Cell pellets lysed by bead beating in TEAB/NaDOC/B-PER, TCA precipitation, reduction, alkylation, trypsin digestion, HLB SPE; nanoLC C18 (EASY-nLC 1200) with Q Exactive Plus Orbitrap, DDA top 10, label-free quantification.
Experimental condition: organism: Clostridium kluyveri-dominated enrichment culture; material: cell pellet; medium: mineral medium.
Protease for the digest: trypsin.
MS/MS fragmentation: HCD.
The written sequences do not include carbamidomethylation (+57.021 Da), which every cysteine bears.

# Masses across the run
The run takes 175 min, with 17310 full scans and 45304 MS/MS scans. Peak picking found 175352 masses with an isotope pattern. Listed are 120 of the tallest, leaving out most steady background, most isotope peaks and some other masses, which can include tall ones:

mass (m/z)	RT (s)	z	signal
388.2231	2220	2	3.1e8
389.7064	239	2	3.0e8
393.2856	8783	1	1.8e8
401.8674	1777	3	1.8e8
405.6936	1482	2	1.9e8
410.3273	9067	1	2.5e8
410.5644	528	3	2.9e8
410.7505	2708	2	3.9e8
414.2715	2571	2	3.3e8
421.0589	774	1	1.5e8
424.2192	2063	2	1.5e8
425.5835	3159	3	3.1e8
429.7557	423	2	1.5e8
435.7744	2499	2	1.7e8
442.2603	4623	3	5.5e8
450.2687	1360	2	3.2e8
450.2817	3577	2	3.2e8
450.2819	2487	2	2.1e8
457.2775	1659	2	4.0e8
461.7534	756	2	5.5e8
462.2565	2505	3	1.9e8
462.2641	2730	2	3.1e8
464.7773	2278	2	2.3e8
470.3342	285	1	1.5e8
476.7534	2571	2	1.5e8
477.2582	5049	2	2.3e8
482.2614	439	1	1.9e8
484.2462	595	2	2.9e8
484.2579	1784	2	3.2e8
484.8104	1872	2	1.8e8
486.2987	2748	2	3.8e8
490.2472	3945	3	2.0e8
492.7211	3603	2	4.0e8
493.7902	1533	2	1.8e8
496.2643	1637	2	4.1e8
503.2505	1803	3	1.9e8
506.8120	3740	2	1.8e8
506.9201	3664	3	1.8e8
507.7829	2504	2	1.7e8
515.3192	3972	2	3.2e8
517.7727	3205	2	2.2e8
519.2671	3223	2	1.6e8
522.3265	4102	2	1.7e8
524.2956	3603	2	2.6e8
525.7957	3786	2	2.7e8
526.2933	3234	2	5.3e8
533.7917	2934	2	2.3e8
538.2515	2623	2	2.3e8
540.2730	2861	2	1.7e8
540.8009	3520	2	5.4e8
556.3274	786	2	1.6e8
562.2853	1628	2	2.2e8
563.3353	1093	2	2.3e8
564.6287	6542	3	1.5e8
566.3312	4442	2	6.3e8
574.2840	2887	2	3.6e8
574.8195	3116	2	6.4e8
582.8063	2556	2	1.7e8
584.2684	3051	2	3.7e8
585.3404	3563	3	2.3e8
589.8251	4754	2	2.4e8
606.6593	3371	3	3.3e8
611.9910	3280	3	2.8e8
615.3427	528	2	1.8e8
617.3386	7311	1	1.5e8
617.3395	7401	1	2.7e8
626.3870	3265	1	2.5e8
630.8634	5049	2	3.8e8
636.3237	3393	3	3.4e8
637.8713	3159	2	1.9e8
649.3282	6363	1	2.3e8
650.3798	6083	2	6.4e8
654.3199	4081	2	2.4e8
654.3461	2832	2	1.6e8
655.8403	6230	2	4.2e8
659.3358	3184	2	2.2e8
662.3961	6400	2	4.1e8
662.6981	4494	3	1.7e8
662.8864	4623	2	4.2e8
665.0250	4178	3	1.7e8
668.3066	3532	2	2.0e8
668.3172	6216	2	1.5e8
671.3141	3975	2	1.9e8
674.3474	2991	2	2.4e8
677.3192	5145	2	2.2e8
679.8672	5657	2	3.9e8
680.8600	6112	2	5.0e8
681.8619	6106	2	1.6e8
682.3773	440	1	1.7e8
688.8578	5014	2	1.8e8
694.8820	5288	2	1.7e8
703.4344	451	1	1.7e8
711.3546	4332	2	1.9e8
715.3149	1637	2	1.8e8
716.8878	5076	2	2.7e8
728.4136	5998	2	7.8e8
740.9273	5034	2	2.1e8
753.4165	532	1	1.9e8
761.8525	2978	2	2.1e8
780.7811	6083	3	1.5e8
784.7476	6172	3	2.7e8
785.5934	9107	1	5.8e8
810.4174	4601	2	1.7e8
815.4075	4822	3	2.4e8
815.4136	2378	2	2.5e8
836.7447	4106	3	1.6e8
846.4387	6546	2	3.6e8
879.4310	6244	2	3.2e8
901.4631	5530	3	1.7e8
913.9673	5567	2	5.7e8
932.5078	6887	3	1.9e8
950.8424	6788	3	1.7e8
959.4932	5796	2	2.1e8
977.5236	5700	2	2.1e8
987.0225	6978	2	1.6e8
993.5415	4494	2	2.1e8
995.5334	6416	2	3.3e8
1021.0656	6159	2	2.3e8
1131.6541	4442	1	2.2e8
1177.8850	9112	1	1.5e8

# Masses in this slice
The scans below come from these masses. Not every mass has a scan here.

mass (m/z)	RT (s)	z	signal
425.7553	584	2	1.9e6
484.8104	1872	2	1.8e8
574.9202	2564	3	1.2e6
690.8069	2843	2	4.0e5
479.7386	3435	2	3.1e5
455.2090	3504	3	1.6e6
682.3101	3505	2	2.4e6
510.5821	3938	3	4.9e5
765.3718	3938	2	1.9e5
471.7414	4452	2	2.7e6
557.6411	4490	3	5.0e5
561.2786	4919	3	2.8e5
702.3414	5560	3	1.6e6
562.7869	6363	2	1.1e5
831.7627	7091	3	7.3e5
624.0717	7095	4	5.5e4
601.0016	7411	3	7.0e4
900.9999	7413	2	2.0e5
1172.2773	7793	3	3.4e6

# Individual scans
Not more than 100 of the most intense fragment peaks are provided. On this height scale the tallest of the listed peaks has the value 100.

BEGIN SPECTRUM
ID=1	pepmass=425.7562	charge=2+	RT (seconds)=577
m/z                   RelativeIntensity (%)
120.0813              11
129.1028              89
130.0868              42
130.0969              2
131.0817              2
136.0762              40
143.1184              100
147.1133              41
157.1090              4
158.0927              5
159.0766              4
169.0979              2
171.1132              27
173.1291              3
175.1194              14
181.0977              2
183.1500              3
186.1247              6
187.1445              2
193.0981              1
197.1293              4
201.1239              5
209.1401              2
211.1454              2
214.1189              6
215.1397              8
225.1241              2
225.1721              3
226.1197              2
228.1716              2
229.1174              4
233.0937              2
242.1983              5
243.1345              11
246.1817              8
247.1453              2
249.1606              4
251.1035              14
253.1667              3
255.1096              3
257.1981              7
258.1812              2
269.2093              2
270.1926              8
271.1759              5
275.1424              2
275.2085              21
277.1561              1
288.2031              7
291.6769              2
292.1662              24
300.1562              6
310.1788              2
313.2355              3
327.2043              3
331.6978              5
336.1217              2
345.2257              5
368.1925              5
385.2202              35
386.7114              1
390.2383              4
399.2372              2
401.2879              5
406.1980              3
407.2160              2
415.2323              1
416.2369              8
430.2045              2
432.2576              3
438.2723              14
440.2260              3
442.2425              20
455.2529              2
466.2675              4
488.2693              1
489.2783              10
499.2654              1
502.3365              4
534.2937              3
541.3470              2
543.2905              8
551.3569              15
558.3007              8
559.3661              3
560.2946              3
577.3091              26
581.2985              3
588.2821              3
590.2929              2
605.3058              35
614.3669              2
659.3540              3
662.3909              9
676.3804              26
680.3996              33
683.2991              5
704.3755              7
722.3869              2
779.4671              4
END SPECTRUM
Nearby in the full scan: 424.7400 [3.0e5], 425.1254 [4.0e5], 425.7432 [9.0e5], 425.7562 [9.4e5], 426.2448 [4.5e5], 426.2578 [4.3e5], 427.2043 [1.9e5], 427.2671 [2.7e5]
Interpretation: AVELYKK
ID confidence: confident, 99%
Peak annotations: 143.1184 [a2] | 129.1028 [y1-H2O] | 130.0868 [y1-NH3] | 147.1133 [y1] | 136.0762 [immonium Y] | 680.3996 [y5] | 171.1132 [b2] | 275.2085 [y2] | 551.3569 [y4] | 438.2723 [y3] | 662.3909 [y5-H2O] | 257.1981 [y2-H2O] | 300.1562 [b3] | 331.6978 [y5-H2O 2+] | 779.4671 [y6] | 390.2383 [y6 2+] | 406.1980 [int ELY] | 534.2937 [int ELYK] | 258.1812 [y2-NH3]

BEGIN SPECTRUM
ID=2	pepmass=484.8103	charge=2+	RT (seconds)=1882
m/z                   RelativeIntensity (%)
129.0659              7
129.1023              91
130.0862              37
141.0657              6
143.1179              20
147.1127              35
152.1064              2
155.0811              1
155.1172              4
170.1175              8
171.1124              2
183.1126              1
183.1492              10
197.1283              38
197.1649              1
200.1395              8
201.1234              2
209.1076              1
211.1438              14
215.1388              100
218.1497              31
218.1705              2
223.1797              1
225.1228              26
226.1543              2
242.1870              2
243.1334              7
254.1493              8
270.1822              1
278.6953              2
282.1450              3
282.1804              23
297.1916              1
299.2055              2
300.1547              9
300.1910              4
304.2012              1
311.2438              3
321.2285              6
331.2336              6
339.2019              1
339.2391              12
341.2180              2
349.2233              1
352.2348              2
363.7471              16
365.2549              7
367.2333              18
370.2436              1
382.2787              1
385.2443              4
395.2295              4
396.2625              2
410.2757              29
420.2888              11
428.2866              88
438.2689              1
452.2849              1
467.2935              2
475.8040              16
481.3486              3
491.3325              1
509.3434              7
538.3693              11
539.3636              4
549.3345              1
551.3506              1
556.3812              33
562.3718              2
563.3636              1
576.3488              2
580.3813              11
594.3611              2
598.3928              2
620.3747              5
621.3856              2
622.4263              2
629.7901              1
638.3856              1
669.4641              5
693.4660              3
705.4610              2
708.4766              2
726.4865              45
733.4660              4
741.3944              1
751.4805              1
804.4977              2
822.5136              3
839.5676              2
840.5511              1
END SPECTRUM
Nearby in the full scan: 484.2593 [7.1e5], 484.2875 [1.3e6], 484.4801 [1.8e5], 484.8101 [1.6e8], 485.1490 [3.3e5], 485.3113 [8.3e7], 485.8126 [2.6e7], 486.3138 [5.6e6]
Interpretation: ELGIKPLAK
ID confidence: confident, 99%
Peak annotations: 215.1388 [a2] | 129.1023 [y1-H2O] | 428.2866 [y4] | 726.4865 [y7] | 130.0862 [y1-NH3] | 147.1127 [y1] | 556.3812 [y5] | 218.1497 [y2] | 410.2757 [y4-H2O] | 225.1228 [b2-H2O] | 282.1804 [int PLA] | 143.1179 [int LG-CO] | 367.2333 [b7-H2O 2+] | 363.7471 [y7 2+] | 475.8040 [precursor-H2O 2+] | 211.1438 [int PL] | 339.2391 [int IKP] | 420.2888 [y8 2+] | 183.1492 [int PL-CO] | 300.1547 [b3] | 200.1395 [y2-H2O] | 243.1334 [b2] | 331.2336 [y3] | 620.3747 [b6-H2O] | 669.4641 [y6] | 395.2295 [b4-H2O] | 733.4660 [b7-H2O] | 282.1450 [b3-H2O] | 822.5136 [b8] | 226.1543 [int KP] | 201.1234 [y2-NH3] | 171.1124 [int LG] | 396.2625 [int GIKP] | 804.4977 [b8-H2O] | 242.1870 [int IK] | 299.2055 [int GIK] | 278.6953 [y5 2+] | 839.5676 [y8] | 638.3856 [b6] | 270.1822 [y5-NH3 2+]

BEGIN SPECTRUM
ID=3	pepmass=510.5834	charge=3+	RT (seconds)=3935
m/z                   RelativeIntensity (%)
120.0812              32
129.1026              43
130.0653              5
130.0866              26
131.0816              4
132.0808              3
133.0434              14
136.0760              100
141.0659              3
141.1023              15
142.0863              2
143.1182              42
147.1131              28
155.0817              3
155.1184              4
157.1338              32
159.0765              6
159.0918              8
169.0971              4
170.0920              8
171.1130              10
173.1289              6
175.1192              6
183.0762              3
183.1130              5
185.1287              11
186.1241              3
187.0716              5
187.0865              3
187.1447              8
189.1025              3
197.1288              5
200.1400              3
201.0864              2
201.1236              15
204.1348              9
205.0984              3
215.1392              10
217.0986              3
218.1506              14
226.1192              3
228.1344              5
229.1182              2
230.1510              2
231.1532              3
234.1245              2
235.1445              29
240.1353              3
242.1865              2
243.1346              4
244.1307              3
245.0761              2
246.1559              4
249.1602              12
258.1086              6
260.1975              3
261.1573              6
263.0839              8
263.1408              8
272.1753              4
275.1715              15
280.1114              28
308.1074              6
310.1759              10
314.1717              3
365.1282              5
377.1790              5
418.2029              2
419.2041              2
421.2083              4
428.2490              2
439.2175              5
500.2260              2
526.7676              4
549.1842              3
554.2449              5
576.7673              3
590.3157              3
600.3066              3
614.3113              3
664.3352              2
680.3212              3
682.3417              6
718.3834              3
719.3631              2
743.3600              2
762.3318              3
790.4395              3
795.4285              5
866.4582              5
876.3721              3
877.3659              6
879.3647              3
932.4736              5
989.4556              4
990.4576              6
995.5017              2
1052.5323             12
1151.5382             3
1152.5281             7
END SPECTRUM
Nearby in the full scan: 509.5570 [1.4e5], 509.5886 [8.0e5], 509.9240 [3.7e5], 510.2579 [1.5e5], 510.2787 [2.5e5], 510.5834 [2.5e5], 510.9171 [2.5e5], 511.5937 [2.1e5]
Interpretation: AVCFGEALKDEYK
ID confidence: confident, 99%
Peak annotations: 136.0760 [immonium Y] | 129.1026 [y1-H2O] | 143.1182 [a2] | 120.0812 [immonium F] | 147.1131 [y1] | 130.0866 [y1-NH3] | 133.0434 [immonium C(cam)] | 1052.5323 [y9] | 310.1759 [y2] | 171.1130 [b2] | 682.3417 [y5] | 258.1086 [int GEA] | 866.4582 [y7] | 365.1282 [int CFG] | 554.2449 [y4] | 439.2175 [y3] | 795.4285 [y6] | 421.2083 [y3-H2O] | 526.7676 [y9 2+] | 680.3212 [y11 2+] | 600.3066 [y10 2+] | 314.1717 [int EAL] | 995.5017 [y8] | 664.3352 [y5-H2O] | 428.2490 [int ALKD]

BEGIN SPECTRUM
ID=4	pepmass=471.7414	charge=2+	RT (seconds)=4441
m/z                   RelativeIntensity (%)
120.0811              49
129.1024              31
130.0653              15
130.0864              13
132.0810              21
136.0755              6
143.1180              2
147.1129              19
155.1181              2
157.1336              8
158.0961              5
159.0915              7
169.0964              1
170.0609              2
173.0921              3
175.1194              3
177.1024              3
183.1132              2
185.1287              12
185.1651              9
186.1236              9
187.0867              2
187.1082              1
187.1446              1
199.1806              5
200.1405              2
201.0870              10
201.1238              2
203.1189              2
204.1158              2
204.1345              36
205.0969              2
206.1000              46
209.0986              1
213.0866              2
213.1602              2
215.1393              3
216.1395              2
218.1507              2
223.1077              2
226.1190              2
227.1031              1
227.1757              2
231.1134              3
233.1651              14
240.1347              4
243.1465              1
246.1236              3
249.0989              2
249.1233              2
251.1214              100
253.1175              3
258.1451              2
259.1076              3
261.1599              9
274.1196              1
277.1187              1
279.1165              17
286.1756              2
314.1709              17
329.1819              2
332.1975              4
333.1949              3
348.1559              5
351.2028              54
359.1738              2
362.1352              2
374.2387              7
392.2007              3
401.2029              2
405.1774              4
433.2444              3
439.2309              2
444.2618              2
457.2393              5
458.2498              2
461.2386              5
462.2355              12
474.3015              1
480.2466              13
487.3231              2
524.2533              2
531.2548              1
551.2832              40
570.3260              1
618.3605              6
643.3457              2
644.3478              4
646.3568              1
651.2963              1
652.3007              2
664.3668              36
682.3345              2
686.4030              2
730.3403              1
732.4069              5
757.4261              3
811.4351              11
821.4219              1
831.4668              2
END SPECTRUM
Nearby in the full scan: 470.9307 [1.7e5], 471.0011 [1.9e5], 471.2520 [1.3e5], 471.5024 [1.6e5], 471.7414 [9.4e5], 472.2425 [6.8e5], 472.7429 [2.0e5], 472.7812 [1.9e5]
Interpretation: MFIAEFGK
ID confidence: confident, 99%
Peak annotations: 251.1214 [a2] | 351.2028 [y3] | 120.0811 [immonium F] | 551.2832 [y5] | 204.1345 [y2] | 664.3668 [y6] | 129.1024 [y1-H2O] | 147.1129 [y1] | 279.1165 [b2] | 314.1709 [int IAE] | 233.1651 [int FI-CO] | 130.0864 [y1-NH3] | 480.2466 [y4] | 185.1287 [int IA] | 462.2355 [y4-H2O] | 811.4351 [y7] | 201.0870 [int AE] | 186.1236 [y2-H2O] | 261.1599 [int FI] | 157.1336 [int IA-CO] | 461.2386 [int FIAE] | 348.1559 [int AEF] | 405.1774 [int AEFG] | 332.1975 [int FIA] | 173.0921 [int AE-CO] | 177.1024 [int FG-CO] | 259.1076 [int EF-H2O] | 333.1949 [y3-H2O] | 392.2007 [b3] | 205.0969 [int FG] | 249.1233 [int EF-CO] | 187.1082 [y2-NH3] | 277.1187 [int EF] | 646.3568 [y6-H2O]
Probable co-eluting peptide: KEAGAISWADEHVIGVAK (4+, m/z 471.00): 218.1507 [y2] | 258.1451 [b2] | 329.1819 [b3] | 374.2387 [y4] | 457.2393 [b5] | 487.3231 [y5] | 570.3260 [b6]

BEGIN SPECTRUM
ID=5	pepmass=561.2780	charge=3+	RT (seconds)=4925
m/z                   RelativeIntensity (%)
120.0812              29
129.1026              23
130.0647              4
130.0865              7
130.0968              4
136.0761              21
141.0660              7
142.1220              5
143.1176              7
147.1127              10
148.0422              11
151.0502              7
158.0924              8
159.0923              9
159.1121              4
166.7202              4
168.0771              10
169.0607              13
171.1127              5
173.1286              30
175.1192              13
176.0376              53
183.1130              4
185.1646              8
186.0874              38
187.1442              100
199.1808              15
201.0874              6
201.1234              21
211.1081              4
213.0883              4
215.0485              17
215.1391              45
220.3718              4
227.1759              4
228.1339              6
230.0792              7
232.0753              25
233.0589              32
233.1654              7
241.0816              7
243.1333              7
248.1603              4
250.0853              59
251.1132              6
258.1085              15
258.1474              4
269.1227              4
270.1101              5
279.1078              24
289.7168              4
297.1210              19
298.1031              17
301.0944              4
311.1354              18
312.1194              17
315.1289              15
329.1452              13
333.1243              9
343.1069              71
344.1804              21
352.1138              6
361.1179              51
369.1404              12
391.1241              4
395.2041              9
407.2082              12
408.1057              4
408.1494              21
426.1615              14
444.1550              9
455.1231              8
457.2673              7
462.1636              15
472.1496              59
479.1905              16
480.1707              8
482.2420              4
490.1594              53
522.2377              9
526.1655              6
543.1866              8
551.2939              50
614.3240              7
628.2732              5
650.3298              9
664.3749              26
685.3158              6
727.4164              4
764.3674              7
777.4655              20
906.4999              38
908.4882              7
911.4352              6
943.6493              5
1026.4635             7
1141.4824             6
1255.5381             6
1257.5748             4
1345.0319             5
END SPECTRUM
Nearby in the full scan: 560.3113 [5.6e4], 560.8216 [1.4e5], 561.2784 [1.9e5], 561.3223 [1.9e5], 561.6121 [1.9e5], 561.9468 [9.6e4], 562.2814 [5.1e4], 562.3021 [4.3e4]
Interpretation: LSLLNDDFNKDMTR
ID confidence: fairly confident, 90%
Peak annotations: 173.1286 [a2] | 120.0812 [immonium F] | 201.1234 [b2] | 175.1192 [y1] | 407.2082 [y3] | 522.2377 [y4] | 650.3298 [y5] | 158.0924 [y1-NH3] | 1026.4635 [y8] | 764.3674 [y6] | 1255.5381 [y10] | 1141.4824 [y9] | 911.4352 [y7] | 628.2732 [y10 2+] | 183.1130 [b2-H2O]

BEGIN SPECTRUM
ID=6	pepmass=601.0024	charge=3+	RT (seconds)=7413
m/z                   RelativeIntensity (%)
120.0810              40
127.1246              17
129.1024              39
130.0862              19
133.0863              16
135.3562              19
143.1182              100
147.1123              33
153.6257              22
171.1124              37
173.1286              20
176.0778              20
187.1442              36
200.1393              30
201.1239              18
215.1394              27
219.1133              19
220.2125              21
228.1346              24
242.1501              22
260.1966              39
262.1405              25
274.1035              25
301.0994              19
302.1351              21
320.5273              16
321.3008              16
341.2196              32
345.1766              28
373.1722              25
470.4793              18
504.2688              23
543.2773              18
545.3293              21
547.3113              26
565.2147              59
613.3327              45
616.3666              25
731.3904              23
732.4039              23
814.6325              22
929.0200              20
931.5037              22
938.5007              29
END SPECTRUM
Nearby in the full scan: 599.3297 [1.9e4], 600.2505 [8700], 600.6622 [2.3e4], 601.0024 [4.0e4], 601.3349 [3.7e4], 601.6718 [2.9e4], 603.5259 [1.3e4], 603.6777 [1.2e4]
Interpretation: GIASDVIITLSDAGIDIK
ID confidence: confident, 99%
Peak annotations: 143.1182 [a2] | 129.1024 [y1-H2O] | 260.1966 [y2] | 171.1124 [b2] | 147.1123 [y1] | 616.3666 [y6] | 274.1035 [int ASD] | 373.1722 [int ASDV] | 731.3904 [y7] | 242.1501 [b3] | 931.5037 [y9] | 545.3293 [y5] | 302.1351 [int SDV] | 130.0862 [y1-NH3] | 543.2773 [b6]

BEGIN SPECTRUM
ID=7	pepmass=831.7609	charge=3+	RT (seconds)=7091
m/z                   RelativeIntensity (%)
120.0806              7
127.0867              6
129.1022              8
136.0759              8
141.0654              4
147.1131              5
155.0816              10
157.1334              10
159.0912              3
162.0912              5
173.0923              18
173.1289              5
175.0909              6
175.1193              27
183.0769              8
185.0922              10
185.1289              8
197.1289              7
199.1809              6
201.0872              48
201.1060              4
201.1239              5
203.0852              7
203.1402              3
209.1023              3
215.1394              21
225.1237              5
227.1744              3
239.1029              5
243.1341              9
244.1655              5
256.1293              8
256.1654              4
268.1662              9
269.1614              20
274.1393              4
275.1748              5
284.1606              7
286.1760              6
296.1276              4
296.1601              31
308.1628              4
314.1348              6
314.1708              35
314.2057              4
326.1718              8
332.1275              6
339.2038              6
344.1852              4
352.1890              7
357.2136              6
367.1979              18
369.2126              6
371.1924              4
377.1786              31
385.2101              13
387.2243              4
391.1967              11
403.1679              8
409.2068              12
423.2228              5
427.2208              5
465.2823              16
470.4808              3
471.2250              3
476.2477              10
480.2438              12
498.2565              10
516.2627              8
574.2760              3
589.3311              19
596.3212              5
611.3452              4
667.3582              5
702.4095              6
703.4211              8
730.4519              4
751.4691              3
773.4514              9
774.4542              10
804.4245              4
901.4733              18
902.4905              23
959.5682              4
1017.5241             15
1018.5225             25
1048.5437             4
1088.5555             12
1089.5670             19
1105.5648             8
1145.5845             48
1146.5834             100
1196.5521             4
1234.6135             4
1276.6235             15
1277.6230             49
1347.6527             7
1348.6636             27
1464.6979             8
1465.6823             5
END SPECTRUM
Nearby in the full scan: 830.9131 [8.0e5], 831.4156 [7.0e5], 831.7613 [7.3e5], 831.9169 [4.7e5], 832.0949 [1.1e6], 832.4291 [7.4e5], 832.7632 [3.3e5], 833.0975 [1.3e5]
Interpretation: ELTTAIISTVTEEGFPHAMPVHL
ID confidence: confident, 99%
Peak annotations: 215.1394 [a2] | 269.1614 [y2] | 901.4733 [y8] | 465.2823 [y4] | 498.2565 [b5-H2O] | 243.1341 [b2] | 1464.6979 [y13] | 1105.5648 [y10] | 516.2627 [b5] | 326.1718 [b3-H2O] | 120.0806 [immonium F] | 225.1237 [b2-H2O] | 667.3582 [y6] | 596.3212 [y5] | 427.2208 [b4-H2O] | 344.1852 [b3] | 1234.6135 [y11] | 1048.5437 [y9] | 611.3452 [b6-H2O] | 804.4245 [y7]

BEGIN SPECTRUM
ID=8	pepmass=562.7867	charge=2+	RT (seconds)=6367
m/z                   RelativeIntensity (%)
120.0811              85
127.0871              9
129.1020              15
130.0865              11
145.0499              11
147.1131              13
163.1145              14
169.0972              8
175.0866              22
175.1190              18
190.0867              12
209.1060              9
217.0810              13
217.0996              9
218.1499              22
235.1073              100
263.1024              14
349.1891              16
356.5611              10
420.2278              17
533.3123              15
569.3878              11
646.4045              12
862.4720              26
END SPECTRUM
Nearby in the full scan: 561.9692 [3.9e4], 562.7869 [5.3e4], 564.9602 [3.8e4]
Interpretation: DFSELIAMAK
ID confidence: confident, 99%
Peak annotations: 235.1073 [a2] | 120.0811 [immonium F] | 862.4720 [y8] | 218.1499 [y2] | 420.2278 [y4] | 349.1891 [y3] | 533.3123 [y5] | 129.1020 [y1-H2O] | 263.1024 [b2] | 217.0810 [int SE] | 147.1131 [y1] | 130.0865 [y1-NH3]

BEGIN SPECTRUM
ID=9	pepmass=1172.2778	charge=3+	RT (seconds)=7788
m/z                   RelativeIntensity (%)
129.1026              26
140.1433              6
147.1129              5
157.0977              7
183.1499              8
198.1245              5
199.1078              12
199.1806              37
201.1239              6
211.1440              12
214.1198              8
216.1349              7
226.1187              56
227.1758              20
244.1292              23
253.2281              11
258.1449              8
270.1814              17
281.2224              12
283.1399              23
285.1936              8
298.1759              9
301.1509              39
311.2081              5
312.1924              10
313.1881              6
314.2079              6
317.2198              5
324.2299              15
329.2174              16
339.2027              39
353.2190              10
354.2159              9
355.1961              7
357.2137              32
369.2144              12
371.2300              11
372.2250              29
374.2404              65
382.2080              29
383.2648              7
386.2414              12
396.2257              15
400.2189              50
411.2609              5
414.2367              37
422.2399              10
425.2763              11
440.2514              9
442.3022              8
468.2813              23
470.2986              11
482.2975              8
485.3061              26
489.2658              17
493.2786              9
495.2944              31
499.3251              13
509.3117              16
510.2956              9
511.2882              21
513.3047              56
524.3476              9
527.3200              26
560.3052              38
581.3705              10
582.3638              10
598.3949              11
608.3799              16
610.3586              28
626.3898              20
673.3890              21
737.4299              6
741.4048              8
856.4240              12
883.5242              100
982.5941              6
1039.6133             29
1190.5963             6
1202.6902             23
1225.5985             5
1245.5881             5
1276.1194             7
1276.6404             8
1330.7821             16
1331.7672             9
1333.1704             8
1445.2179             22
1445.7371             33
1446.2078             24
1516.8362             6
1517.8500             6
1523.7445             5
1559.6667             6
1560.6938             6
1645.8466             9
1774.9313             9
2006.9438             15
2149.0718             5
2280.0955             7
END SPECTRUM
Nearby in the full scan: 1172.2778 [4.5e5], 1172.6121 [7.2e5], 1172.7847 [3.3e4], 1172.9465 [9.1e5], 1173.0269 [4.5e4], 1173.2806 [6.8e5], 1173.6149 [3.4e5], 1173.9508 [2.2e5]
Interpretation: IISGVGVPQLTAVMDCVEEADKYGVPIIADGGIK
ID confidence: confident, 99%
Peak annotations: 883.5242 [y9] | 374.2404 [y4] | 226.1187 [int SGV-H2O] | 301.1509 [int SGVG] | 339.2027 [int PQL] | 560.3052 [y6] | 414.2367 [int QLTA] | 199.1806 [a2] | 357.2137 [y4-NH3] | 1039.6133 [y11] | 382.2080 [int GVPQ] | 610.3586 [int PQLTAV] | 527.3200 [b6] | 129.1026 [y1-H2O] | 1202.6902 [y12] | 244.1292 [int SGV] | 1445.2179 [y27 2+] | 673.3890 [y7] | 511.2882 [int PQLTA] | 626.3898 [b7] | 227.1758 [b2] | 489.2658 [y5] | 608.3799 [b7-H2O] | 1330.7821 [y13] | 509.3117 [b6-H2O] | 324.2299 [int PII] | 499.3251 [a6] | 598.3949 [a7] | 371.2300 [b4] | 470.2986 [b5] | 353.2190 [b4-H2O] | 440.2514 [int PQLT] | 1774.9313 [y17] | 510.2956 [int PIIAD] | 214.1198 [int GVG] | 258.1449 [int ISG] | 442.3022 [a5] | 2280.0955 [y21] | 1276.1194 [y24 2+] | 314.2079 [b3] | 313.1881 [int GVGV] | 1517.8500 [y15 iso1] | 1516.8362 [y15] | 982.5941 [y10] | 147.1129 [y1] | 2149.0718 [y20] | 1225.5985 [y23 2+] | 317.2198 [y3]

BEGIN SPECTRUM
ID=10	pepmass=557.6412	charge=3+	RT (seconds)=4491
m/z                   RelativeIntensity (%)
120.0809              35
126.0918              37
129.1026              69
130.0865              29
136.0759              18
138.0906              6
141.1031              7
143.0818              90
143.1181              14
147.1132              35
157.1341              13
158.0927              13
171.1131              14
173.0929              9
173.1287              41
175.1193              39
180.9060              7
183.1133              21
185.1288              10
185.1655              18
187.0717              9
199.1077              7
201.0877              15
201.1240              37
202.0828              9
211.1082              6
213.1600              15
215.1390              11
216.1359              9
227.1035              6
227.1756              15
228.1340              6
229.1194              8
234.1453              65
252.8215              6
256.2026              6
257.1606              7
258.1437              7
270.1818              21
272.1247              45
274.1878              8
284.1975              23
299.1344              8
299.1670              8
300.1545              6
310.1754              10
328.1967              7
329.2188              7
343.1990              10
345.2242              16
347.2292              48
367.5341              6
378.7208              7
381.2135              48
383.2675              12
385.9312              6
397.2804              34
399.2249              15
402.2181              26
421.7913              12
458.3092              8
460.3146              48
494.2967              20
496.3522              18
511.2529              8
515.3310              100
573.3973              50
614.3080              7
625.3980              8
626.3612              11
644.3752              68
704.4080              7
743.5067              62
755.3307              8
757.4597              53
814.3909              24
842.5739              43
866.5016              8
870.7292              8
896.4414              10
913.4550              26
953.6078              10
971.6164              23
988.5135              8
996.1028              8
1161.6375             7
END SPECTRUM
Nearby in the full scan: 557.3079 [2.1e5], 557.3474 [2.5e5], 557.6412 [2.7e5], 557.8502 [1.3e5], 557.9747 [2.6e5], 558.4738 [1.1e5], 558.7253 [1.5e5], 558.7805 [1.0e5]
Interpretation: KLCPNSNVLEGLAVR via the M+1 peak
ID confidence: confident, 99%
Peak annotations: 515.3310 [y5] | 644.3752 [y6] | 757.4597 [y7] | 175.1193 [y1] | 402.2181 [b3] | 913.4550 [b8] | 814.3909 [b7] | 284.1975 [int LAV] | 345.2242 [y3] | 399.2249 [int VLEG] | 158.0927 [y1-NH3] | 626.3612 [y6-H2O] | 299.1344 [int PNS] | 458.3092 [y4] | 274.1878 [y2] | 257.1606 [y2-NH3] | 328.1967 [y3-NH3] | 300.1545 [int LEG]

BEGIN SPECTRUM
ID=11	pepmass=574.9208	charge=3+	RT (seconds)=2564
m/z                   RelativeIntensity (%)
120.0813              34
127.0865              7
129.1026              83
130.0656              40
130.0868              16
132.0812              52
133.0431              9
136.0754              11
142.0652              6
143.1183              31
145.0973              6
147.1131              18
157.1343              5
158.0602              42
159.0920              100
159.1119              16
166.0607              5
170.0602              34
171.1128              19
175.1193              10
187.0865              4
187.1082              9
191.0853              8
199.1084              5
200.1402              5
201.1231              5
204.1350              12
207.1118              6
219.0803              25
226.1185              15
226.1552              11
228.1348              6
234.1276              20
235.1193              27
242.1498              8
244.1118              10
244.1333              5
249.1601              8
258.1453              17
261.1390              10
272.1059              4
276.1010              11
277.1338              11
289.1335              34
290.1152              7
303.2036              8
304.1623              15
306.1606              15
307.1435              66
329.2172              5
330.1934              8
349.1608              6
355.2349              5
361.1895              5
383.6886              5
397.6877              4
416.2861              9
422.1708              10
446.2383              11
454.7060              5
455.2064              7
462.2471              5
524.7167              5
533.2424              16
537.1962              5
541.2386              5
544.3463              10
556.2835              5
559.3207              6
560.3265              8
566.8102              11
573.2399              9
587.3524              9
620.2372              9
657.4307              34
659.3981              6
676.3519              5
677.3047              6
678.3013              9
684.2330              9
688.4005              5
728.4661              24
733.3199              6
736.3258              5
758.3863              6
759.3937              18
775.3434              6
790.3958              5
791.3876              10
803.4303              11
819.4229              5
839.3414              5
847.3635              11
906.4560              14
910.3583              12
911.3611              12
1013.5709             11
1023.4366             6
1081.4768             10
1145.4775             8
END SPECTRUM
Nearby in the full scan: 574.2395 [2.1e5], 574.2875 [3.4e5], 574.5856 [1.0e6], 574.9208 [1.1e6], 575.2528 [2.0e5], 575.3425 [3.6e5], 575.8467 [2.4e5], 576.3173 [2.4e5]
Interpretation: WFDKPHNLM[Oxidation]DDCK via the M+1 peak
ID confidence: confident, 99%
Peak annotations: 159.0920 [immonium W] | 129.1026 [y1-H2O] | 307.1435 [y2] | 289.1335 [y2-H2O] | 120.0813 [immonium F] | 147.1131 [y1] | 130.0868 [y1-NH3] | 306.1606 [a2] | 911.3611 [y7] | 847.3635 [y7-CH4SO] | 1081.4768 [y9-CH4SO] | 422.1708 [y3] | 684.2330 [y5] | 133.0431 [immonium C(cam)] | 573.2399 [y9 2+] | 620.2372 [y5-CH4SO] | 1145.4775 [y9] | 455.2064 [b7-NH3 2+ iso1] | 290.1152 [y2-NH3] | 733.3199 [y6-CH4SO] | 349.1608 [int PHN] | 537.1962 [y4] | 454.7060 [b7-NH3 2+] | 524.7167 [y8 2+] | 541.2386 [y9-CH4SO 2+] | 462.2471 [int PHNL] | 397.6877 [b6-NH3 2+]

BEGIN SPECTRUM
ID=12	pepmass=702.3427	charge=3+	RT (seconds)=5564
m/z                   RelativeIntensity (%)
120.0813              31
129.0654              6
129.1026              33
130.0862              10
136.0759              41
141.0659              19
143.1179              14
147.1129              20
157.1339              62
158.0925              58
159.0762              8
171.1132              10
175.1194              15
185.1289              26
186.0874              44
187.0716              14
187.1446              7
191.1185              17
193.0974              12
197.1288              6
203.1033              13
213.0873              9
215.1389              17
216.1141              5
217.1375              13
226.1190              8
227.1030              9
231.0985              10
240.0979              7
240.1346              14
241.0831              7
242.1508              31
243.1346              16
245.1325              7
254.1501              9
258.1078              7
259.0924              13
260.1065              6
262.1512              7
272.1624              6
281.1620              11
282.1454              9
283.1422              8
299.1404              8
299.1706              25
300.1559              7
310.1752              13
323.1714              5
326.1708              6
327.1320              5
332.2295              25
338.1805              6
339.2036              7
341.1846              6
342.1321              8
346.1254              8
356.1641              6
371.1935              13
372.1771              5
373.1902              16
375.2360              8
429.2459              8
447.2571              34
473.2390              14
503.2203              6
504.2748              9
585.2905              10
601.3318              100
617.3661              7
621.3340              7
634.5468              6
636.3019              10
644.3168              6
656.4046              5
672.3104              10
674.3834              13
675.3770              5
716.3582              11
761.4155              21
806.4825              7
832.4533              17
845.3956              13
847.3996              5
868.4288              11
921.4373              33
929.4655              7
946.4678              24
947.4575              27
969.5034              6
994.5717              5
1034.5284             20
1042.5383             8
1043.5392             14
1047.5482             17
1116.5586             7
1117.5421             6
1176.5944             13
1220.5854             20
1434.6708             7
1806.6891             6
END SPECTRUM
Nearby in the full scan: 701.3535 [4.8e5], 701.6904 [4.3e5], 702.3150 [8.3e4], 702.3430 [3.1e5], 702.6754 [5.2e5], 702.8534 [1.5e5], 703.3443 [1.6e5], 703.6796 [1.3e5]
Interpretation: NALQMLEEETNASGGIN[Deamidated]GKK
ID confidence: confident, 98%
Peak annotations: 158.0925 [a2] | 186.0874 [b2] | 447.2571 [y4] | 129.1026 [y1-H2O] | 332.2295 [y3] | 299.1706 [b3] | 761.4155 [y8] | 147.1129 [y1] | 832.4533 [y9] | 1047.5482 [y11] | 373.1902 [int LQM] | 674.3834 [y7] | 1176.5944 [y12] | 281.1620 [b3-H2O] | 130.0862 [y1-NH3] | 282.1454 [b3-NH3] | 429.2459 [y4-H2O] | 1434.6708 [y14] | 617.3661 [y6] | 929.4655 [y10-NH3] | 644.3168 [y13-H2O 2+] | 503.2203 [int MLEE] | 272.1624 [y5-NH3 2+] | 372.1771 [int LEE]

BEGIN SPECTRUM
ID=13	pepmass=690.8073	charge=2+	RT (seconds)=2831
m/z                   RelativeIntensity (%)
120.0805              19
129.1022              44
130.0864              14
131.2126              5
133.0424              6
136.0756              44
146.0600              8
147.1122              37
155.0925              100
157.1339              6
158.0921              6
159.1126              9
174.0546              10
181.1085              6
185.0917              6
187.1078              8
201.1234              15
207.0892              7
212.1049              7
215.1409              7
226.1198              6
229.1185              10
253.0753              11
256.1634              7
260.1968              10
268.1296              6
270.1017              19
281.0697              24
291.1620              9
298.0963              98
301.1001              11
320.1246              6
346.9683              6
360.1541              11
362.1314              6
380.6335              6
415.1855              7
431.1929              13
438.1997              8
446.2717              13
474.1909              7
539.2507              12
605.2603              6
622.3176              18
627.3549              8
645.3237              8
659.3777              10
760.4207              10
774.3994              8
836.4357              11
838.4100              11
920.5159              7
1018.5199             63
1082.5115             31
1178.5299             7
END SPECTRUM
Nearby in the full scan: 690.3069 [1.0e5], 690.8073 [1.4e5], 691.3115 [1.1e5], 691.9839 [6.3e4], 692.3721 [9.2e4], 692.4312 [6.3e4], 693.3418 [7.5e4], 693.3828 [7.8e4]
Interpretation: HCPFDALTM[Oxidation]GSK via the M+1 peak
ID confidence: confident, 99%
Peak annotations: 298.0963 [b2] | 1018.5199 [y10-CH4SO] | 129.1022 [y1-H2O] | 147.1122 [y1] | 1082.5115 [y10] | 120.0805 [immonium F] | 270.1017 [a2] | 130.0864 [y1-NH3] | 431.1929 [int PFDA] | 539.2507 [y5] | 360.1541 [int PFD] | 291.1620 [y3] | 645.3237 [int PFDALT] | 774.3994 [y8-CH4SO] | 438.1997 [y4] | 133.0424 [immonium C(cam)]

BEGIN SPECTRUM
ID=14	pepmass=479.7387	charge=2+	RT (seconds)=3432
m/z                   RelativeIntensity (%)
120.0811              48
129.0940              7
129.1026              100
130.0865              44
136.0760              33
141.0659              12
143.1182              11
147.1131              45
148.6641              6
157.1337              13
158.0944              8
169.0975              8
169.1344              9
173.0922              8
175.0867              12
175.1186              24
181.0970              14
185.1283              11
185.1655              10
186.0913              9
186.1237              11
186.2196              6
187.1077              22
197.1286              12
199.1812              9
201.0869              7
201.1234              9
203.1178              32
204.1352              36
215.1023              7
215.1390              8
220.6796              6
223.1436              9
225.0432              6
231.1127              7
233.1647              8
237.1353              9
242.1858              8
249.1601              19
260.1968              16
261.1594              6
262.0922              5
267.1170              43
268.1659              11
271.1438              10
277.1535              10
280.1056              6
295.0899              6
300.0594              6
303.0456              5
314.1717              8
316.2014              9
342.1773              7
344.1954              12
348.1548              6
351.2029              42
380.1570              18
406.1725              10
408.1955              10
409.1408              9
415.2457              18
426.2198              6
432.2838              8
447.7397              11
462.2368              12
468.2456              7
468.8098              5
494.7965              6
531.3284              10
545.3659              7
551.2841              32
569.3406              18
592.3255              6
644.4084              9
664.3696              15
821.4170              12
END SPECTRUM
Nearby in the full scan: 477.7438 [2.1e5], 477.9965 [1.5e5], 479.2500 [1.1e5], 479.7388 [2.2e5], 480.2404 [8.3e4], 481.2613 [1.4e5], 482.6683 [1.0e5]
Compared with scan 4, the neutral mass is about 15.99 Da heavier. The peaks in common include that scan's y1, y2, y3, y5 and y6. Moved by the same mass: that scan's b3 to 408.1955.
Interpretation: M[Oxidation]FIAEFGK
ID confidence: confident, 98%
Peak annotations: 129.1026 [y1-H2O] | 120.0811 [immonium F] | 147.1131 [y1] | 130.0865 [y1-NH3] | 267.1170 [a2] | 351.2029 [y3] | 204.1352 [y2] | 551.2841 [y5] | 187.1077 [y2-NH3] | 664.3696 [y6] | 462.2368 [y4-H2O] | 344.1954 [b3-CH4SO] | 186.1237 [y2-H2O] | 447.7397 [precursor-CH4SO 2+] | 408.1955 [b3] | 314.1717 [int IAE] | 231.1127 [b2-CH4SO] | 348.1548 [int AEF]

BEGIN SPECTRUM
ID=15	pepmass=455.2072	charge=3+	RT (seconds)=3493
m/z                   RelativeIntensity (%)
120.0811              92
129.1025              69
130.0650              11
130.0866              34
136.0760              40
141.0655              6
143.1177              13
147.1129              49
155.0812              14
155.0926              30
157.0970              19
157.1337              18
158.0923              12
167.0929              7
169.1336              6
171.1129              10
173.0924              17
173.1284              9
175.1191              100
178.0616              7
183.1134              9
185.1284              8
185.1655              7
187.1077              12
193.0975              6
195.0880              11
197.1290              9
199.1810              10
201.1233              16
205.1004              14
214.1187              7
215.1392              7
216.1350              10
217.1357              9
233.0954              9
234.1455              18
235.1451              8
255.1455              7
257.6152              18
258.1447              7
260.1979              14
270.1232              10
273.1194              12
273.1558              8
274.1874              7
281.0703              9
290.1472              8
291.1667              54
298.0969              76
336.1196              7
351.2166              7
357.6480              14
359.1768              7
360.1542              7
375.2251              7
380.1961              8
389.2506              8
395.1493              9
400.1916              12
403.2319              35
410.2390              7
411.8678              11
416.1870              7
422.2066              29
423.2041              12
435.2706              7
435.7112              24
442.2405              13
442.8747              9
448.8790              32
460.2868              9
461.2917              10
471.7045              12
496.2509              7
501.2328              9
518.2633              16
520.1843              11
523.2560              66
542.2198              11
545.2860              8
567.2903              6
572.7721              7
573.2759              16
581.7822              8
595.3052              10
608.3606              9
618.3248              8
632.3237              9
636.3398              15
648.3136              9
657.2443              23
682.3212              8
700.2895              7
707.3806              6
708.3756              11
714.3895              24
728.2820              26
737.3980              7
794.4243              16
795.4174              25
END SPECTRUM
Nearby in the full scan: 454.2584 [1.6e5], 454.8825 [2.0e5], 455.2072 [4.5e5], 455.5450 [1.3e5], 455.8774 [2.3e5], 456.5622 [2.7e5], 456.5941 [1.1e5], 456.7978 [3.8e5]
Interpretation: HCPFDALTMGSK
ID confidence: confident, 99%
Peak annotations: 120.0811 [immonium F] | 298.0969 [b2] | 129.1025 [y1-H2O] | 523.2560 [y5] | 291.1667 [y3] | 147.1129 [y1] | 130.0866 [y1-NH3] | 422.2066 [y4] | 728.2820 [b6] | 657.2443 [b5] | 234.1455 [y2] | 636.3398 [y6] | 542.2198 [b4] | 520.1843 [int CPFD] | 216.1350 [y2-H2O] | 395.1493 [b3] | 618.3248 [y6-H2O] | 273.1558 [y3-H2O] | 360.1542 [int PFD] | 700.2895 [a6] | 707.3806 [y7]

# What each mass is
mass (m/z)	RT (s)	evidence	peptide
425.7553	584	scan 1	AVELYKK
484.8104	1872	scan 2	ELGIKPLAK
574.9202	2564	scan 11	WFDKPHNLM[Oxidation]DDCK via the M+1 peak
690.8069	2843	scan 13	HCPFDALTM[Oxidation]GSK via the M+1 peak
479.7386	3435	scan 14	M[Oxidation]FIAEFGK
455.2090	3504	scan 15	HCPFDALTMGSK
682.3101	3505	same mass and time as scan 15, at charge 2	HCPFDALTMGSK
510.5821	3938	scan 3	AVCFGEALKDEYK
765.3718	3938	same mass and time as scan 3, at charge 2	AVCFGEALKDEYK
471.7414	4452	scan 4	MFIAEFGK
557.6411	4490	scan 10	KLCPNSNVLEGLAVR via the M+1 peak
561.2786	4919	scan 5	LSLLNDDFNKDMTR
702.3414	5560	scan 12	NALQMLEEETNASGGIN[Deamidated]GKK
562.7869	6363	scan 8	DFSELIAMAK
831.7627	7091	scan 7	ELTTAIISTVTEEGFPHAMPVHL
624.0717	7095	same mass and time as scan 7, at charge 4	ELTTAIISTVTEEGFPHAMPVHL
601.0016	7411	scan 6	GIASDVIITLSDAGIDIK
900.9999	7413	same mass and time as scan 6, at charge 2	GIASDVIITLSDAGIDIK
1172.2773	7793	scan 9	IISGVGVPQLTAVMDCVEEADKYGVPIIADGGIK